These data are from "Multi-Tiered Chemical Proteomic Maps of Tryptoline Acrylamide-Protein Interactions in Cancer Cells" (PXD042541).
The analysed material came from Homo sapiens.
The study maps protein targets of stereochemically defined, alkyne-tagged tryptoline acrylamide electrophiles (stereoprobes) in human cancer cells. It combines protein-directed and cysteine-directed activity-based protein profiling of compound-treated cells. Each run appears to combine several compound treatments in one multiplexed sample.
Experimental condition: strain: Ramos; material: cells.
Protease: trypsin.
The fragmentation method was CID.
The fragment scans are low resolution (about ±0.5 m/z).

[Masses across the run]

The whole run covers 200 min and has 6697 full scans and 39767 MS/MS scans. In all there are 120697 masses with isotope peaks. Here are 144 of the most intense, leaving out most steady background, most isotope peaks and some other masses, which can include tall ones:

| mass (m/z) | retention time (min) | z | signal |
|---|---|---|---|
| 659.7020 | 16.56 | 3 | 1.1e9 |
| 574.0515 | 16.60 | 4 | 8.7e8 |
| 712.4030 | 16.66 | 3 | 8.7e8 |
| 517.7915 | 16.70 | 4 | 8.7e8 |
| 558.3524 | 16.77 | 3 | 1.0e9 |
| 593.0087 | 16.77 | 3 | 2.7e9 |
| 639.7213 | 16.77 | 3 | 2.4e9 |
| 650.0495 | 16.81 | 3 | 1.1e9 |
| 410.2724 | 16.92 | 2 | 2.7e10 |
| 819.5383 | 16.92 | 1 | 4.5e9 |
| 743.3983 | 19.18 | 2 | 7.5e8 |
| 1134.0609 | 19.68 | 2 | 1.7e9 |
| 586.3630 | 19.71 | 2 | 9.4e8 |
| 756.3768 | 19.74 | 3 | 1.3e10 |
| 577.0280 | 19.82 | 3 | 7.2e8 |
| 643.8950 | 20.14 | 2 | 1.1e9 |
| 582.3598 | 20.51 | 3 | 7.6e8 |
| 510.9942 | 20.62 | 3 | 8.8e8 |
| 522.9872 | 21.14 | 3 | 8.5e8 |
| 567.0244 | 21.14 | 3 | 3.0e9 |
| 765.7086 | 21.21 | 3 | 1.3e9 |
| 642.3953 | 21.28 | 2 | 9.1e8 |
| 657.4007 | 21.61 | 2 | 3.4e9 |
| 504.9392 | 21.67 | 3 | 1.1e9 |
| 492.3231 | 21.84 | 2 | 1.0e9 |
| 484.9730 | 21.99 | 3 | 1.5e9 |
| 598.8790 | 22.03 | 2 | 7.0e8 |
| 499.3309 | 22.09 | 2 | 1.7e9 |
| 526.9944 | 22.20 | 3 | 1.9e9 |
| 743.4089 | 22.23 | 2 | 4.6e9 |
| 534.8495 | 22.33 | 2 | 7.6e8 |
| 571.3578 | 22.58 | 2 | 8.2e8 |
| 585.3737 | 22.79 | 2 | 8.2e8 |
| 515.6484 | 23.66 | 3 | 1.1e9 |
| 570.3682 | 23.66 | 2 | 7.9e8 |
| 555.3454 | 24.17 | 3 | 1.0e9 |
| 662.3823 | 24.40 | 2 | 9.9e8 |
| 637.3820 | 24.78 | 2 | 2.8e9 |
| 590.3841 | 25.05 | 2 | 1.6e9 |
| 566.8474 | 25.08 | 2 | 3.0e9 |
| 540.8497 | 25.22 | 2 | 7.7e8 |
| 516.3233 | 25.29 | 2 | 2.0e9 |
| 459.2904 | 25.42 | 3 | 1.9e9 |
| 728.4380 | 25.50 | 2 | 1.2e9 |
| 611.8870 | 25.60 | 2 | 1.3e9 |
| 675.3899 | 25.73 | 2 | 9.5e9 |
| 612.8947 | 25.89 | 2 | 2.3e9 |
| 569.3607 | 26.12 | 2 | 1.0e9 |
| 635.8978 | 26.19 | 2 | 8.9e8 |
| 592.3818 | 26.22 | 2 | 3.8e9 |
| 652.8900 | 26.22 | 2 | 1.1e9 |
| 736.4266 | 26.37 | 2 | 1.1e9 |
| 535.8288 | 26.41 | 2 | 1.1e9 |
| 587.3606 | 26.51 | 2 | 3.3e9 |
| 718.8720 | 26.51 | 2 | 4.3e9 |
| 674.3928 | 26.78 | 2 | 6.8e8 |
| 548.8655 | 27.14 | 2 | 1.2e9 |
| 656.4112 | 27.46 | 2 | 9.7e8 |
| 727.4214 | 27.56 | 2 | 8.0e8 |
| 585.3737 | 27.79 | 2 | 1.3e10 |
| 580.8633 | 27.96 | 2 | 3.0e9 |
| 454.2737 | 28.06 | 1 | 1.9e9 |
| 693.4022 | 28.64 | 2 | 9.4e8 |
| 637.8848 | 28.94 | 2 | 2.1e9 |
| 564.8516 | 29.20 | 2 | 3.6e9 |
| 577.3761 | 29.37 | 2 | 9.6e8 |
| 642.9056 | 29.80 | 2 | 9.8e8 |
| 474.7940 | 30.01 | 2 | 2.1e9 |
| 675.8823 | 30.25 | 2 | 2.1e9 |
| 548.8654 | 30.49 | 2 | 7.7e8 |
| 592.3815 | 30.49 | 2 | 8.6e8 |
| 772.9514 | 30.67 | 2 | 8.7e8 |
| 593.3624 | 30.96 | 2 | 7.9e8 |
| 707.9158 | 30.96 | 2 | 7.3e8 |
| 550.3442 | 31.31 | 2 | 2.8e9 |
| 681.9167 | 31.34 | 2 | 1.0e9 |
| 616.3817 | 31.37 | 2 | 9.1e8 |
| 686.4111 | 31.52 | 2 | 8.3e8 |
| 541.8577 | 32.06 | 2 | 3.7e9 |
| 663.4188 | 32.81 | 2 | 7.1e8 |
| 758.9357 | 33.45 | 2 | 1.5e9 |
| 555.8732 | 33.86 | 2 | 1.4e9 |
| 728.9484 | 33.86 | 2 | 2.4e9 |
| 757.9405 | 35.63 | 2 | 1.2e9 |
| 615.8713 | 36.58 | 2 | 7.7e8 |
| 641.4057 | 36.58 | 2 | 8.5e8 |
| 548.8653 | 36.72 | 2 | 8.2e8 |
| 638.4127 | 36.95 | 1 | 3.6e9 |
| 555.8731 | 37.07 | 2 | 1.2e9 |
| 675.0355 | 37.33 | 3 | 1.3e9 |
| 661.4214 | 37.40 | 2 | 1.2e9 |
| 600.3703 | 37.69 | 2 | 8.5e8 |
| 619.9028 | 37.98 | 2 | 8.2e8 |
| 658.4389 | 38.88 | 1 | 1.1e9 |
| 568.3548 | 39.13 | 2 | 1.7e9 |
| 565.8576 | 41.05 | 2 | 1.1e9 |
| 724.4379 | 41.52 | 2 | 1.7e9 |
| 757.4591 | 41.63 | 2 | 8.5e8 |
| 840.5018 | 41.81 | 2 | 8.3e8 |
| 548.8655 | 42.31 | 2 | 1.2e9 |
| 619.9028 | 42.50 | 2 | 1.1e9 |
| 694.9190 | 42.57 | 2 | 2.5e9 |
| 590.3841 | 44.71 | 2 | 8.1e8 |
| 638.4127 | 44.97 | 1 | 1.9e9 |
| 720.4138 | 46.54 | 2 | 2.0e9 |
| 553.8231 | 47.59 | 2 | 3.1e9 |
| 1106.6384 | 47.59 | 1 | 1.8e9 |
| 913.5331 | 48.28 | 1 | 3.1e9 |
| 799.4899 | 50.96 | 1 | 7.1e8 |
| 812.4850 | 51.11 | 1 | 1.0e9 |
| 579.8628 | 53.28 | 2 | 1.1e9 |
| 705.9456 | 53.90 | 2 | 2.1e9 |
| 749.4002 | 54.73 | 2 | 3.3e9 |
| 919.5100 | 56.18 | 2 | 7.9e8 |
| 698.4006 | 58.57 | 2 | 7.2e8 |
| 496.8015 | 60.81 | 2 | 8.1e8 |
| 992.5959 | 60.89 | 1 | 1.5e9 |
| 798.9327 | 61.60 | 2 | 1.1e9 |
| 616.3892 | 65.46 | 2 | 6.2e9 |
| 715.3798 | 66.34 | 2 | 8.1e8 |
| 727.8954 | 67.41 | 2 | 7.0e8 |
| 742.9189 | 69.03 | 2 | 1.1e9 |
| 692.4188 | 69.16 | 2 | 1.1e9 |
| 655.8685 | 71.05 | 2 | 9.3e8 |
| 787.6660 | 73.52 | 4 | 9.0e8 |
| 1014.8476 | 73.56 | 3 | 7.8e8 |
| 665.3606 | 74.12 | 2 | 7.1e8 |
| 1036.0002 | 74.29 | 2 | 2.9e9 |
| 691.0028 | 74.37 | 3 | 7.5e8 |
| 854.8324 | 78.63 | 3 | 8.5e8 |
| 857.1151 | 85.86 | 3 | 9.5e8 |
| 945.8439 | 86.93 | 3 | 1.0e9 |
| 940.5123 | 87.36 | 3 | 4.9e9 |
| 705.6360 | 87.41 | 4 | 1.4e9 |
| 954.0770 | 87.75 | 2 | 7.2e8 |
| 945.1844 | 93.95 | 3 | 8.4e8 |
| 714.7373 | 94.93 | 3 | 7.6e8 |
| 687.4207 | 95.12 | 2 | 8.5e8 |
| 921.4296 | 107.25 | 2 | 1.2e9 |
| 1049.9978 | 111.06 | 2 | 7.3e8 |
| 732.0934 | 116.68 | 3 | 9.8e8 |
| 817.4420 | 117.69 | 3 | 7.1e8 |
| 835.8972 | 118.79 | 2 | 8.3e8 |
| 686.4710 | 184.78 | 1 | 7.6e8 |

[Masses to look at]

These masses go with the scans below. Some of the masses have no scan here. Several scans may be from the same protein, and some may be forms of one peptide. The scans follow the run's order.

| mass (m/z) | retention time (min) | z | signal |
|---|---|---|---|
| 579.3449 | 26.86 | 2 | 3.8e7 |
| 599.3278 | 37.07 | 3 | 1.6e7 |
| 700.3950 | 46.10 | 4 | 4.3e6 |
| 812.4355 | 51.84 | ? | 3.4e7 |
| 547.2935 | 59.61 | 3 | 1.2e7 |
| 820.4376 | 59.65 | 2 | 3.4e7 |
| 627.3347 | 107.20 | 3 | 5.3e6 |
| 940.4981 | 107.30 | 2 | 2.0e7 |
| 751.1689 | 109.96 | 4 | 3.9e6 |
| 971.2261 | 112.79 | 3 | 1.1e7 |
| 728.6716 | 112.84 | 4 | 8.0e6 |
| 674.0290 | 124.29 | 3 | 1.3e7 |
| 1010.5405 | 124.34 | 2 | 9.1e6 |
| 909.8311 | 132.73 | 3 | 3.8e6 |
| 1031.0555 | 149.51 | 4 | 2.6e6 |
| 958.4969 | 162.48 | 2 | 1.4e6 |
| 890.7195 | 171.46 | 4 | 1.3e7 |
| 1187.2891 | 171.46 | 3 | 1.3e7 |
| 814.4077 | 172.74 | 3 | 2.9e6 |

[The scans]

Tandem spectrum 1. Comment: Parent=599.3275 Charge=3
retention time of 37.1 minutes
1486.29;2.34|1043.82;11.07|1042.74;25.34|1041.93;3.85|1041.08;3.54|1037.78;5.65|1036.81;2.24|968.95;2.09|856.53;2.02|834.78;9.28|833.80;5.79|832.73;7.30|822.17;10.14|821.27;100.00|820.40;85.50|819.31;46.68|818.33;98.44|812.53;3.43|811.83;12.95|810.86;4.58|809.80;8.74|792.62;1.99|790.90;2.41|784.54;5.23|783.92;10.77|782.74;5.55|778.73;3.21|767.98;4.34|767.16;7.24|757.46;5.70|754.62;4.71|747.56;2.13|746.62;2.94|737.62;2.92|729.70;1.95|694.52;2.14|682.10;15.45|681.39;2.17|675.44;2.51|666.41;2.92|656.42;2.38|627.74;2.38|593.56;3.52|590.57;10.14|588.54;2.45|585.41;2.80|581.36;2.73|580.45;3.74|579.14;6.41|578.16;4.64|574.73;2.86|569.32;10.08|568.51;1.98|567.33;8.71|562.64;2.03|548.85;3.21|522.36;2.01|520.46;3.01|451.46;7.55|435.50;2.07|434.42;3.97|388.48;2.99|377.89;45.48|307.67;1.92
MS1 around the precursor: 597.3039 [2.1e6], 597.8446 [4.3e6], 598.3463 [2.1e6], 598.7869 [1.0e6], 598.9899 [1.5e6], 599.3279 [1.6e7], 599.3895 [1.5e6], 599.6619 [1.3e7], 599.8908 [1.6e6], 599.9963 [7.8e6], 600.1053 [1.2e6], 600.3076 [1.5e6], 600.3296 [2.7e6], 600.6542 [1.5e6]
Fragment assignments:
  754.62 y3 +FK(+304.21)R
  377.89 y3^2+
  520.46 y6^2+ +VAD
  682.10 y8^2+ +YC(+57.02)
  434.42 b1 +(+304.21)-E
  757.46 b3 +YC(+57.02)
  856.53 b4 +V
  1042.74 b6 +AD
  811.83 b8^2+ +FK(+304.21)
  590.57 y2-NH3
  569.32 a2
  1043.82 b6 isotope
Top hit: (+304.21)-EYC(+57.02)VADFK(+304.21)R
Est. probability: 0.99

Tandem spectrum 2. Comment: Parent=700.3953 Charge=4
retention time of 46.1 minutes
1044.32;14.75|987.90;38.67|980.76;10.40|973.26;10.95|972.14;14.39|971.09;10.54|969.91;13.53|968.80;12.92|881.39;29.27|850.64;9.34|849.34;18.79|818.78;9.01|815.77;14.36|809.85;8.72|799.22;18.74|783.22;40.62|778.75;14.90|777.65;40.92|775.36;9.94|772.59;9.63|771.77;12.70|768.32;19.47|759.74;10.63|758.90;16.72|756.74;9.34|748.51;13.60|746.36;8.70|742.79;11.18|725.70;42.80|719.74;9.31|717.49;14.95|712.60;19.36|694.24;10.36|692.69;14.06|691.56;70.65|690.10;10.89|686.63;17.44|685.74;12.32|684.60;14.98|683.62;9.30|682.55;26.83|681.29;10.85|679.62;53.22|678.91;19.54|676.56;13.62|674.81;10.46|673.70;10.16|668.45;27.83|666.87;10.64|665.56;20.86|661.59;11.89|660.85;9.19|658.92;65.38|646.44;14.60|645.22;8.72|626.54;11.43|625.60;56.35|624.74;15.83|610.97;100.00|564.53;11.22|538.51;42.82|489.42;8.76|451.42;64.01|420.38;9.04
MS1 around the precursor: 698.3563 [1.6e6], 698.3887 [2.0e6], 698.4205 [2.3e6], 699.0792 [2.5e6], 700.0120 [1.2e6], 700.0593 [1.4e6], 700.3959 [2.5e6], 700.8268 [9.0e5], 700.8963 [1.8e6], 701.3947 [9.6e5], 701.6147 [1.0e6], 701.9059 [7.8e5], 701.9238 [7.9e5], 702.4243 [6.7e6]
Fragment assignments:
  451.42 y1 +K(+304.21)
  538.51 y2 +S
  625.60 y3 +S
  712.60 y4 +S
  610.97 b5^2+
  783.22 b8^2+ +PSC(+57.02)
  881.39 b10^2+ +PV
  987.90 b13^2+ +GGV
  1044.32 b14^2+ +L
  626.54 y3 isotope
Top hit: (+304.21)-EQPEK(+304.21)PSC(+57.02)PVGGVLSSSK(+304.21)
Est. probability: 0.99

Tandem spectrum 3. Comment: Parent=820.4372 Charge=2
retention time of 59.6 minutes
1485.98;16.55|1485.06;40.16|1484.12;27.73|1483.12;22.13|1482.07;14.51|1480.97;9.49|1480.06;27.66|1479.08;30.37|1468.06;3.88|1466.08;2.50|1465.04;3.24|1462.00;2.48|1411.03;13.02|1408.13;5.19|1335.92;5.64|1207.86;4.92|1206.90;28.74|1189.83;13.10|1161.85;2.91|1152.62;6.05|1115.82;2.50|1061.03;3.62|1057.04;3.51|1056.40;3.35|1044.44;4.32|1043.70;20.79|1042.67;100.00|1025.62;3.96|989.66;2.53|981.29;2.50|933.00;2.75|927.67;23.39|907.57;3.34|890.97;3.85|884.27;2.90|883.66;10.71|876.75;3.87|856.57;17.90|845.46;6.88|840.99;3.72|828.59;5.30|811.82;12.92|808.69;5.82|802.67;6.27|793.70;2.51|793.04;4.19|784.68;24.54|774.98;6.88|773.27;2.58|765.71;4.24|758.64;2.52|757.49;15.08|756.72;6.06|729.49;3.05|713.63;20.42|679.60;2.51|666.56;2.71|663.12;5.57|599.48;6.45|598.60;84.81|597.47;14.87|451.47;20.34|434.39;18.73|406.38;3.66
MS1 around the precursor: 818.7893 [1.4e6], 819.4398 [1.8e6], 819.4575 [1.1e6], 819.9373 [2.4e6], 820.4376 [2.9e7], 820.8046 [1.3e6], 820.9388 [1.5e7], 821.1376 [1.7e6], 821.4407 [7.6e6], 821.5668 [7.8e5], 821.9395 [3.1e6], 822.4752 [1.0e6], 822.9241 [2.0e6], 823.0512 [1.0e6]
Compared with scan 1, this peptide measures about 156.10 Da lighter. Recurring here: that scan's b1, b3, b4 and b6. Moved by the same mass: that scan's y3 to 598.60 (y2 here).
Fragment assignments:
  451.47 y1 +K(+304.21)
  598.60 y2 +F
  713.63 y3 +D
  784.68 y4 +A
  883.66 y5 +V
  1043.70 y6 +C(+57.02)
  1206.90 y7 +Y
  434.39 b1 +(+304.21)-E
  597.47 b2 +Y
  757.49 b3 +C(+57.02)
  856.57 b4 +V
  927.67 b5 +A
  1042.67 b6 +D
  406.38 a1
  729.49 a3
  828.59 a4
  1189.83 b7 or y7-NH3
  811.82 p-H2O^2+
  599.48 y2 isotope
  758.64 b3 isotope
  1207.86 y7 isotope
Top hit: (+304.21)-EYC(+57.02)VADFK(+304.21)
Est. probability: 0.99

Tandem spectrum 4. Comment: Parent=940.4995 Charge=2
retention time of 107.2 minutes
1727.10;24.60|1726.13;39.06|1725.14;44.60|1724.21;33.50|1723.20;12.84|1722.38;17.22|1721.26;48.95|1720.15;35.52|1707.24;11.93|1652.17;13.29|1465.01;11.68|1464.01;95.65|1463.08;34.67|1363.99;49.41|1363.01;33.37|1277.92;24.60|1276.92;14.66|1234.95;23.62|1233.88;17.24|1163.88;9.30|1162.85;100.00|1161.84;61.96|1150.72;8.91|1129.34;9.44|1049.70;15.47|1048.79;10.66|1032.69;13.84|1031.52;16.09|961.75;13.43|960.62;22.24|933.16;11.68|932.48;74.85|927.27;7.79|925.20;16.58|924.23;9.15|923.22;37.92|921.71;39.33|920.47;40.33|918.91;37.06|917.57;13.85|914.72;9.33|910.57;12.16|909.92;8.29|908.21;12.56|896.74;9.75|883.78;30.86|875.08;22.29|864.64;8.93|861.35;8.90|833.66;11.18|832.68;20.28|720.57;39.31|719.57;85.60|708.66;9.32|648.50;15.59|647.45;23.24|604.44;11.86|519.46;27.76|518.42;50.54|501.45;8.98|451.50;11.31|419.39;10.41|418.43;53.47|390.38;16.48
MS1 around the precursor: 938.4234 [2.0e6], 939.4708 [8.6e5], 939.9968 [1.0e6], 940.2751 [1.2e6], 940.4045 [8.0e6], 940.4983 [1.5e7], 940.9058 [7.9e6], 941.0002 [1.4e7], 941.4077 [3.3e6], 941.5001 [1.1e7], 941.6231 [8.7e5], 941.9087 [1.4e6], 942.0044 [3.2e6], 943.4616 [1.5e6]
Fragment assignments:
  518.42 y4
  647.45 y5 +E
  920.47 y8 +GSE
  1048.79 y9 +Q
  1161.84 y10 +L
  1276.92 y11 +D
  1463.08 y12 +W
  418.43 b1 +(+304.21)-I
  604.44 b2 +W
  719.57 b3 +D
  832.68 b4 +L
  960.62 b5 +Q
  1233.88 b8 +GSE
  1363.01 b9 +E
  501.45 y4-NH3
  390.38 a1
  932.48 p-NH3^2+
  419.39 b1 isotope
  720.57 b3 isotope
  833.66 b4 isotope
  961.75 b5 isotope
Top hit: (+304.21)-IWDLQGSEEPVFR
Est. probability: 0.99

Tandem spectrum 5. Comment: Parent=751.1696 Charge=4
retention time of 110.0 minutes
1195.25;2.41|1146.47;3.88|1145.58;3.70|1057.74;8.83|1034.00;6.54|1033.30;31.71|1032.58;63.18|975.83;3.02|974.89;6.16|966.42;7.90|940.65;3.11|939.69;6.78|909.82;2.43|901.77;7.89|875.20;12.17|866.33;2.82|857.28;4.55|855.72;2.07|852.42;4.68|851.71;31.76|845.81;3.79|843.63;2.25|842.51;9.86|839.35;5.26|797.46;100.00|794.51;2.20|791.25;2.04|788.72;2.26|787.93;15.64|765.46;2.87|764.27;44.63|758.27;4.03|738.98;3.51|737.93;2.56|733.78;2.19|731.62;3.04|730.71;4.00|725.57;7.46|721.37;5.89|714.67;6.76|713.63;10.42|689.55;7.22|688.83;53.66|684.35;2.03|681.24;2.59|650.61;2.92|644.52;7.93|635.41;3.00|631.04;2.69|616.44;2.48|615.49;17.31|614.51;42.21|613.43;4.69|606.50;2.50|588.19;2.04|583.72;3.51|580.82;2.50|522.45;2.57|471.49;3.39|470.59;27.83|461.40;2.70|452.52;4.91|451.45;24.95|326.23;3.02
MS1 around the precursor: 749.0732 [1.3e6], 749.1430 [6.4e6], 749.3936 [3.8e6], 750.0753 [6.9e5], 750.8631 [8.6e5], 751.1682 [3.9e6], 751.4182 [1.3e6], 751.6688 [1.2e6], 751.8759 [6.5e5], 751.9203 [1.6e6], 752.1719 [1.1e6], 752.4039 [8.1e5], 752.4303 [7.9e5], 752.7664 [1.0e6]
Fragment assignments:
  451.45 y1 +K(+304.21)
  614.51 y2 +Y
  713.63 y3 +V
  842.51 y4 +E
  939.69 y5 +P
  470.59 y5^2+
  857.28 y12^2+
  689.55 b4
  688.83 b17^3+
  452.52 y1 isotope
  615.49 y2 isotope
  843.63 y4 isotope
  940.65 y5 isotope
Top hit: (+304.21)-LLGTSADVDIHHLASLDPEVYK(+304.21)
Est. probability: 0.99

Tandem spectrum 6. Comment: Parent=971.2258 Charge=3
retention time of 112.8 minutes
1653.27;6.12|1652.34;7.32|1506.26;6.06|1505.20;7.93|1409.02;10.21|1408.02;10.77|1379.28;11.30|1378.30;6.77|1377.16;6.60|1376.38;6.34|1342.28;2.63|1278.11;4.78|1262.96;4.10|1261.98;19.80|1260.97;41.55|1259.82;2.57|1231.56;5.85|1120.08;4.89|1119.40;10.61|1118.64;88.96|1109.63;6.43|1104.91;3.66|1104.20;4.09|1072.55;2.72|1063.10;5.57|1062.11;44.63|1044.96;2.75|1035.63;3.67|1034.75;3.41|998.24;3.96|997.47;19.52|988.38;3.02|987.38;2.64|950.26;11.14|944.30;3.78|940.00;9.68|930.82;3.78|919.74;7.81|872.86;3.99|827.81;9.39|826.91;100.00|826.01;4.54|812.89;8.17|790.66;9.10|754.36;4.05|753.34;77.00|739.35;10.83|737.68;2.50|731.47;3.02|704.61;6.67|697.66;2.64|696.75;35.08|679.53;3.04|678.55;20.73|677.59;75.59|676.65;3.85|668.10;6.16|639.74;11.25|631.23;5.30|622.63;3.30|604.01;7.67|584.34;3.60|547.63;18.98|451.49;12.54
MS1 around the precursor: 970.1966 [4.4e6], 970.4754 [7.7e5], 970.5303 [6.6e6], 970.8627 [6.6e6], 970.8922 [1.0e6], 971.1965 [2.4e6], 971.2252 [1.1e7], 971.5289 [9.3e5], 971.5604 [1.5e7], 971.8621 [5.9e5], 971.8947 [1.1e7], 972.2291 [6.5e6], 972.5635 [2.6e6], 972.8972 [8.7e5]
Fragment assignments:
  451.49 y1 +K(+304.21)
  677.59 y3 +PE
  790.66 y4 +I
  919.74 y5 +E
  1034.75 y6 +D
  1408.02 y9 +FPE
  704.61 y9^2+
  737.68 b1 +(+304.21)-K(+304.21)
  547.63 b4^2+ +LQD
  1278.11 b6 +LA
  639.74 b6^2+
  668.10 b7^2+ +G
  696.75 b8^2+ +G
  1505.20 b9 +I
  753.34 b9^2+
  826.91 b10^2+ +F
  940.00 b12^2+ +PE
  997.47 b13^2+ +D
  1231.56 b17^2+
  930.82 b12-H2O^2+
  988.38 b13-H2O^2+
  1260.97 y8 or b6-NH3
  678.55 y3 isotope
  1409.02 y9 isotope
  1506.26 b9 isotope
Top hit: (+304.21)-K(+304.21)LQDLAGGIFPEDEIPEK(+304.21)
Est. probability: 0.99

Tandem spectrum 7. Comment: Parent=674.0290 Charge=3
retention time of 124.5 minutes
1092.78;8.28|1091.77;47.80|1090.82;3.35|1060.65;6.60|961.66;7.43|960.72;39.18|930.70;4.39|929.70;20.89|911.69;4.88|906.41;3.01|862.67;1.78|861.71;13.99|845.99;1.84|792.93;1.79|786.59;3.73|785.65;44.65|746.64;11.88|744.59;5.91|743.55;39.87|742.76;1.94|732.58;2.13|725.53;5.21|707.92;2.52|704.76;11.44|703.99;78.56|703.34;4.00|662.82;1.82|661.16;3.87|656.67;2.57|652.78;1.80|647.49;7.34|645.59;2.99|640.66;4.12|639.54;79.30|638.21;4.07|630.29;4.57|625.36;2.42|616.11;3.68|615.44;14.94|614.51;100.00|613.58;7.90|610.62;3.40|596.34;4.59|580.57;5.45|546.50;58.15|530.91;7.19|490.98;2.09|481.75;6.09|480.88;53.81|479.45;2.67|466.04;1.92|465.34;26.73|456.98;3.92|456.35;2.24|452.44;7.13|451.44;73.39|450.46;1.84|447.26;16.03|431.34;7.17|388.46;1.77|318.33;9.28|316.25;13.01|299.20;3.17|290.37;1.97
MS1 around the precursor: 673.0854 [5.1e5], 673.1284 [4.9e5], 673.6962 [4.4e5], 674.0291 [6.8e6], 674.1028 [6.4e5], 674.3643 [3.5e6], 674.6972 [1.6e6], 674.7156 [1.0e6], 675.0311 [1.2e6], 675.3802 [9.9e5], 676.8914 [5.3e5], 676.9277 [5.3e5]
Fragment assignments:
  451.44 y1 +K(+304.21)
  614.51 y2 +Y
  743.55 y3 +E
  929.70 y4 +W
  465.34 y4^2+
  1060.65 y5 +M
  530.91 y5^2+
  580.57 y6^2+ +V
  638.21 y7^2+ +D
  647.49 b4
  746.64 b5 +V
  861.71 b6 +D
  960.72 b7 +V
  480.88 b7^2+
  1091.77 b8 +M
  546.50 b8^2+
  639.54 b9^2+ +W
  703.99 b10^2+ +E
  785.65 b11^2+ +Y
  725.53 y3-H2O
  911.69 y4-H2O
  452.44 y1 isotope
  615.44 y2 isotope
  744.59 y3 isotope
  862.67 b6 isotope
  930.70 y4 isotope
  961.66 b7 isotope
  1092.78 b8 isotope
Top hit: (+304.21)-GDGLVDVMWEYK(+304.21)
Est. probability: 0.99

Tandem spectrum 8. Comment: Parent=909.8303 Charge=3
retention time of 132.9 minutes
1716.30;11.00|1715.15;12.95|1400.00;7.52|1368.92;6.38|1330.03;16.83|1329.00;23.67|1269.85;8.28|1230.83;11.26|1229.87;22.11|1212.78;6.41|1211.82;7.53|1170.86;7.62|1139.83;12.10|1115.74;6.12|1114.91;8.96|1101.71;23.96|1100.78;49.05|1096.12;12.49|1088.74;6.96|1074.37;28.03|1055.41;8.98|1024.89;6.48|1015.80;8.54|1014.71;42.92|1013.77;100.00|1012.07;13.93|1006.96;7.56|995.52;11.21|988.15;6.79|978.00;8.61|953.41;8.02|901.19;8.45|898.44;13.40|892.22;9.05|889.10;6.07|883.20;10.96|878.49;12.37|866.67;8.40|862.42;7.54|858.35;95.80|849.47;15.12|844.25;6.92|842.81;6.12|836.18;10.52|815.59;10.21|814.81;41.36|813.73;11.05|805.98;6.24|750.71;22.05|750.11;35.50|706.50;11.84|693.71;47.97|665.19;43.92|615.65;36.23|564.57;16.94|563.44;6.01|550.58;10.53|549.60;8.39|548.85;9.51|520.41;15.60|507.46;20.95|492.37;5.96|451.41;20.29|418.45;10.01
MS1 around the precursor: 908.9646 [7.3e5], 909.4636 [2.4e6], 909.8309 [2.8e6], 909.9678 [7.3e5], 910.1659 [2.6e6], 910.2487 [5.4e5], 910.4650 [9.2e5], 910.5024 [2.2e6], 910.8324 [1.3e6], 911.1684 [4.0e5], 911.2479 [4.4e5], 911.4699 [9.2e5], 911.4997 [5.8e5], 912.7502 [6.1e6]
Fragment assignments:
  520.41 y4
  706.50 y6 +SV
  1013.77 y9 +PPL
  507.46 y9^2+
  1100.78 y10 +S
  615.65 y11^2+ +E
  1400.00 y13 +GL
  418.45 b1 +(+304.21)-I
  813.73 b5
  1114.91 b8 +STL
  1329.00 b10 +DV
  665.19 b10^2+
  693.71 b11^2+ +G
  814.81 b13^2+ +LE
  1715.15 b14 +S
  858.35 b14^2+
  1012.07 b17^2+ +PPL
  1055.41 b18^2+ +S
  1368.92 b11-NH3
  750.11 y14^2+ or b12^2+
  1229.87 b9 or y11
  1014.71 y9 isotope
  1101.71 y10 isotope
  1115.74 b8 isotope
  1330.03 b10 isotope
  1716.30 b14 isotope
Top hit: (+304.21)-IGPLQSTLDVGLESPPLSVSEER
Est. probability: 0.90

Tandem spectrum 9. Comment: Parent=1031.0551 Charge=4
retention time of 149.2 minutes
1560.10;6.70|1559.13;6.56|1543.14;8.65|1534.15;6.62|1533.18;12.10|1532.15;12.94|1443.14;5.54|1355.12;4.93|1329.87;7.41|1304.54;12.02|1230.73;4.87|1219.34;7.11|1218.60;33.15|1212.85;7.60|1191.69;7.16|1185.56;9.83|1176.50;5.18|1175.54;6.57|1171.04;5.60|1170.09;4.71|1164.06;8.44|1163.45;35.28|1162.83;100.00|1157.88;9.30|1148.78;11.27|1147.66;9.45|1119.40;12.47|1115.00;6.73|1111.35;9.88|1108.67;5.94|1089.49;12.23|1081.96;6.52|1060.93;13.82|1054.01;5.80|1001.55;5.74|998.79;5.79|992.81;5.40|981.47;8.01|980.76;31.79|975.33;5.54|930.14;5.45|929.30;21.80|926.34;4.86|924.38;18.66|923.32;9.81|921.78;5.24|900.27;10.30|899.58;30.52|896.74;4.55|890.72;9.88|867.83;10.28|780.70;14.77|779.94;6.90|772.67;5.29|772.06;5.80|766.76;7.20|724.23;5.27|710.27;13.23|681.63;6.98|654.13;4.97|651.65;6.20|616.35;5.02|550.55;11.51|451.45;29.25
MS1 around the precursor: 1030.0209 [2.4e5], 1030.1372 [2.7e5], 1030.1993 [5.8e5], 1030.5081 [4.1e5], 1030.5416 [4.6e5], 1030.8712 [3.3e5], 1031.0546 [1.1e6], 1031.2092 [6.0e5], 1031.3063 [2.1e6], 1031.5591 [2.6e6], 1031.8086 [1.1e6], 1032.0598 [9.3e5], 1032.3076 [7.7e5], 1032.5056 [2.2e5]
Fragment assignments:
  451.45 y1 +K(+304.21)
  550.55 y2 +V
  651.65 y3 +T
  780.70 y4 +E
  899.58 y13^2+
  1001.55 y15^2+ +GF
  1081.96 y16^2+ +C(+57.02)
  724.23 b8^2+
  867.83 b11^2+ +ATD
  924.38 b12^2+ +I
  980.76 b13^2+ +I
  1060.93 b14^2+ +C(+57.02)
  1089.49 b15^2+ +G
  1162.83 b16^2+ +F
  1304.54 b19^2+ +PGE
  1355.12 b20^2+ +T
Top hit: (+304.21)-EK(+304.21)VPGITIATDIIC(+57.02)GFPGETDQDFQETVK(+304.21)
Est. probability: 0.99

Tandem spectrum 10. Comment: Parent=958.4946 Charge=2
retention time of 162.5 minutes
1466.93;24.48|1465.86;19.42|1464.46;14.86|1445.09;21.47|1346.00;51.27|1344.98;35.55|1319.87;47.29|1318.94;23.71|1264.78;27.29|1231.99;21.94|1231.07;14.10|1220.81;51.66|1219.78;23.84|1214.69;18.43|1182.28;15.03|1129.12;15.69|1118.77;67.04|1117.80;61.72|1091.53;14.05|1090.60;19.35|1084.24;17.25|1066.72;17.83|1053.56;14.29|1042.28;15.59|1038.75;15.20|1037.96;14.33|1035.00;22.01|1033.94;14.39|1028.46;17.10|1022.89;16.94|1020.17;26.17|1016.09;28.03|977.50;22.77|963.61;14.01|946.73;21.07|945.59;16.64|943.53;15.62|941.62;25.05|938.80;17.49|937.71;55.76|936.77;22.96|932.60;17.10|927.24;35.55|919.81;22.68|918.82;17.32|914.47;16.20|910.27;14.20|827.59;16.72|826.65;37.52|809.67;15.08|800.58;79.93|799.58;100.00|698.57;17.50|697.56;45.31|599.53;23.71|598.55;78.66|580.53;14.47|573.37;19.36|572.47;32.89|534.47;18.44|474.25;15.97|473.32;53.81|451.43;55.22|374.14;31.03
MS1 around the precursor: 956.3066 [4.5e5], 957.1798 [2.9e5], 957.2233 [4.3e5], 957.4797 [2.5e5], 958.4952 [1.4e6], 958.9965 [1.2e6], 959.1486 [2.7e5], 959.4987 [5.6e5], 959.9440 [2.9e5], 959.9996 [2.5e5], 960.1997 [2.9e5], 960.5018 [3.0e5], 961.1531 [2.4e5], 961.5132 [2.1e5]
Fragment assignments:
  451.43 y1 +K(+304.21)
  598.55 y2 +M(+15.99)
  697.56 y3 +V
  826.65 y4 +E
  1117.80 y6 +YQ
  1344.98 y8 +NL
  473.32 b4
  572.47 b5 +V
  799.58 b7 +NL
  1090.60 b9 +YQ
  1219.78 b10 +E
  1318.94 b11 +V
  1465.86 b12 +M(+15.99)
  580.53 y2-H2O
  809.67 y4-NH3
  937.71 y5-NH3
  945.59 b8-NH3
  474.25 b4 isotope
  599.53 y2 isotope
  698.57 y3 isotope
  827.59 y4 isotope
  938.80 y5-NH3 isotope
  1091.53 b9 isotope
Top hit: (+42.01)-MEAVVNLYQEVM(+15.99)K(+304.21)
Est. probability: 0.99

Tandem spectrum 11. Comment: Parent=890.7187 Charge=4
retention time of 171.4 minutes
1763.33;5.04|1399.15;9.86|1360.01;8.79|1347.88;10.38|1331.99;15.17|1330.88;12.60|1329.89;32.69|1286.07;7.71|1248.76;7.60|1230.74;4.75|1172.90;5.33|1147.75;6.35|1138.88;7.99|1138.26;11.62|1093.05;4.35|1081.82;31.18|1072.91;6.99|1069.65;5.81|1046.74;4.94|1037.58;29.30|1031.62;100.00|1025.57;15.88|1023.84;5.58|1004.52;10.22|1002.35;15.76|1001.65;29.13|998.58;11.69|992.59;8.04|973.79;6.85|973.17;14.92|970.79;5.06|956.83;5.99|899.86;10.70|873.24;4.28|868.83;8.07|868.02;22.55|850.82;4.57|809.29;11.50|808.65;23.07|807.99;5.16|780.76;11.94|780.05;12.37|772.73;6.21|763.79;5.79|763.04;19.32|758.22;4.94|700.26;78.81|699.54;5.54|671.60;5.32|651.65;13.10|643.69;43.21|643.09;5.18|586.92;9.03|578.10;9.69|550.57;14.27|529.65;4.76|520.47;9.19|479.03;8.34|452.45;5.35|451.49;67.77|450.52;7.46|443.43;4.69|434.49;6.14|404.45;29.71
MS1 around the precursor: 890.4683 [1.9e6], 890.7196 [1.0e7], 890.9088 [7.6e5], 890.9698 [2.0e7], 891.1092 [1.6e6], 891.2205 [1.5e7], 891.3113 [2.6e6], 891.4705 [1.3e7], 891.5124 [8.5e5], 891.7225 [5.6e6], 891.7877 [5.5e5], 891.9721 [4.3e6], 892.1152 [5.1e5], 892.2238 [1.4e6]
Relative to scan 9, this peptide measures about 561.35 Da lighter. The peaks in common include that scan's y1, y2, y3, y4, y13^2+, y15^2+ and y16^2+. Moved by the same mass, divided by the ion's charge: scan 9's b8^2+ to 443.43 (b6^2+ here), b13^2+ to 700.26 (b11^2+ here), b14^2+ to 780.05 (b12^2+ here), b15^2+ to 808.65 (b13^2+ here), b19^2+ to 1023.84 (b17^2+ here).
Fragment assignments:
  451.49 y1 +K(+304.21)
  550.57 y2 +V
  651.65 y3 +T
  780.76 y4 +E
  758.22 y10^2+
  899.86 y13^2+ +PGE
  973.17 y14^2+ +F
  1001.65 y15^2+ +G
  1081.82 y16^2+ +C(+57.02)
  1138.26 y17^2+ +I
  404.45 b1 +(+304.21)-V
  671.60 b4 +PGI
  772.73 b5 +T
  443.43 b6^2+ +I
  956.83 b7 +A
  479.03 b7^2+
  1172.90 b9 +TD
  1286.07 b10 +I
  1399.15 b11 +I
  700.26 b11^2+
  780.05 b12^2+ +C(+57.02)
  808.65 b13^2+ +G
  1023.84 b17^2+
  434.49 y1-NH3
  992.59 y15-H2O^2+
  873.24 b14-H2O^2+
  643.69 b10^2+ or a4
  452.45 y1 isotope
Top hit: (+304.21)-VPGITIATDIIC(+57.02)GFPGETDQDFQETVK(+304.21)
Est. probability: 0.99

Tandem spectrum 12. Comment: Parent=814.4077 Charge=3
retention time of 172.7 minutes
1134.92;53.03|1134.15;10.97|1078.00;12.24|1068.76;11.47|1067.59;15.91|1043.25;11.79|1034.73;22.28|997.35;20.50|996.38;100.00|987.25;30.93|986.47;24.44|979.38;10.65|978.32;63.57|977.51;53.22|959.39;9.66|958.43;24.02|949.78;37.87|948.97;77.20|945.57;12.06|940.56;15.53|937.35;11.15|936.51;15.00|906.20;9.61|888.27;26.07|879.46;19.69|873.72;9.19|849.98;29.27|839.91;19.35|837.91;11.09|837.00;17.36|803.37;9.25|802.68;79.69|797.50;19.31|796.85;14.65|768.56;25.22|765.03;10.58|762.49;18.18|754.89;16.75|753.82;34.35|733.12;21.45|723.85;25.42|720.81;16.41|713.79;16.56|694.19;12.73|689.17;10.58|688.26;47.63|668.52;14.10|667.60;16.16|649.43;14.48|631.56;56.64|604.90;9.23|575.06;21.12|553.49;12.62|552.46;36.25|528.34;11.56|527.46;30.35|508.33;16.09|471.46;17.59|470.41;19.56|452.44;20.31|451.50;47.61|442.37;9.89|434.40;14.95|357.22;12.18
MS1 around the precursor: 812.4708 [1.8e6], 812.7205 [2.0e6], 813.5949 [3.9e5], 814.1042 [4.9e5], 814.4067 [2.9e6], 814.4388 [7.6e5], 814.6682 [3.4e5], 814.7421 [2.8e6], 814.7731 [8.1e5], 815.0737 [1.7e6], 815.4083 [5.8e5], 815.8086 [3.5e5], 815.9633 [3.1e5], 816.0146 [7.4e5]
Fragment assignments:
  762.49 y6
  936.51 y8 +SS
  1067.59 y9 +M
  434.40 b1 +(+304.21)-E
  978.32 b6
  688.26 b10^2+
  753.82 b11^2+ +M
  796.85 b12^2+ +S
  906.20 b14^2+ +SM
  1134.15 b18^2+
  631.56 b9^2+ or y5
  937.35 y8 isotope
  979.38 b6 isotope
  1068.76 y9 isotope
Top hit: (+304.21)-EPGC(+57.02)ETIGLLMSSMDDLIR
Est. probability: 0.75
Runners-up: another sequence or form (0.25)

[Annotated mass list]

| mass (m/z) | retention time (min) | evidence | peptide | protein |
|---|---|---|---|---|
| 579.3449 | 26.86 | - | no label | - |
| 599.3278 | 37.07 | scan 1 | (+304.21)-EYC(+57.02)VADFK(+304.21)R | CDKAL1 |
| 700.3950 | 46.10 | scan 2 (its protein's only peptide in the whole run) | (+304.21)-EQPEK(+304.21)PSC(+57.02)PVGGVLSSSK(+304.21) | GPRIN3 (rests on one peptide) |
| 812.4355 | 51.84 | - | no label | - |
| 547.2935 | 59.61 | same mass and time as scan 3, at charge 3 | (+304.21)-EYC(+57.02)VADFK(+304.21) | CDKAL1 |
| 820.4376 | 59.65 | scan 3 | (+304.21)-EYC(+57.02)VADFK(+304.21) | CDKAL1 |
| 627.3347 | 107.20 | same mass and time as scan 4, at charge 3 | (+304.21)-IWDLQGSEEPVFR | WDR74 |
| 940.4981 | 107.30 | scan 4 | (+304.21)-IWDLQGSEEPVFR | WDR74 |
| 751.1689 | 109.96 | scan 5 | (+304.21)-LLGTSADVDIHHLASLDPEVYK(+304.21) | UBE3C |
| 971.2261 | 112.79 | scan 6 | (+304.21)-K(+304.21)LQDLAGGIFPEDEIPEK(+304.21) | RRP1 |
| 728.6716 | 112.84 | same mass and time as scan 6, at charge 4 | (+304.21)-K(+304.21)LQDLAGGIFPEDEIPEK(+304.21) | RRP1 |
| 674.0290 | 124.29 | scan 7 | (+304.21)-GDGLVDVMWEYK(+304.21) | CD2BP2 |
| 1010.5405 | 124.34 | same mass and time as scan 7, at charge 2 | (+304.21)-GDGLVDVMWEYK(+304.21) | CD2BP2 |
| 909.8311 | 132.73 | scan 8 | (+304.21)-IGPLQSTLDVGLESPPLSVSEER | UBE3C |
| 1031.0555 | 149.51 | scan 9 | (+304.21)-EK(+304.21)VPGITIATDIIC(+57.02)GFPGETDQDFQETVK(+304.21) | CDKAL1 |
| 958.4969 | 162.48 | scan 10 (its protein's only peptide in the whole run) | (+42.01)-MEAVVNLYQEVM(+15.99)K(+304.21) | ELOVL1 (rests on one peptide) |
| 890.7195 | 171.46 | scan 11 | (+304.21)-VPGITIATDIIC(+57.02)GFPGETDQDFQETVK(+304.21) | CDKAL1 |
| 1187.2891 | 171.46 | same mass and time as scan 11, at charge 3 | (+304.21)-VPGITIATDIIC(+57.02)GFPGETDQDFQETVK(+304.21) | CDKAL1 |
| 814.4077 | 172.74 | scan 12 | (+304.21)-EPGC(+57.02)ETIGLLMSSMDDLIR (uncertain) | EGLN1, if the peptide is right |

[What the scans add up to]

- Scans 1, 3, 9 and 11: 4 peptides of Threonylcarbamoyladenosine tRNA methylthiotransferase (CDKAL1, Q5VV42). These scans cover residues 336-344 and 351-379 of its 579 residues.
- Scans 5 and 8: 2 peptides of Ubiquitin-protein ligase E3C (UBE3C, Q15386). These scans cover residues 659-681 and 847-868 of its 1083 residues.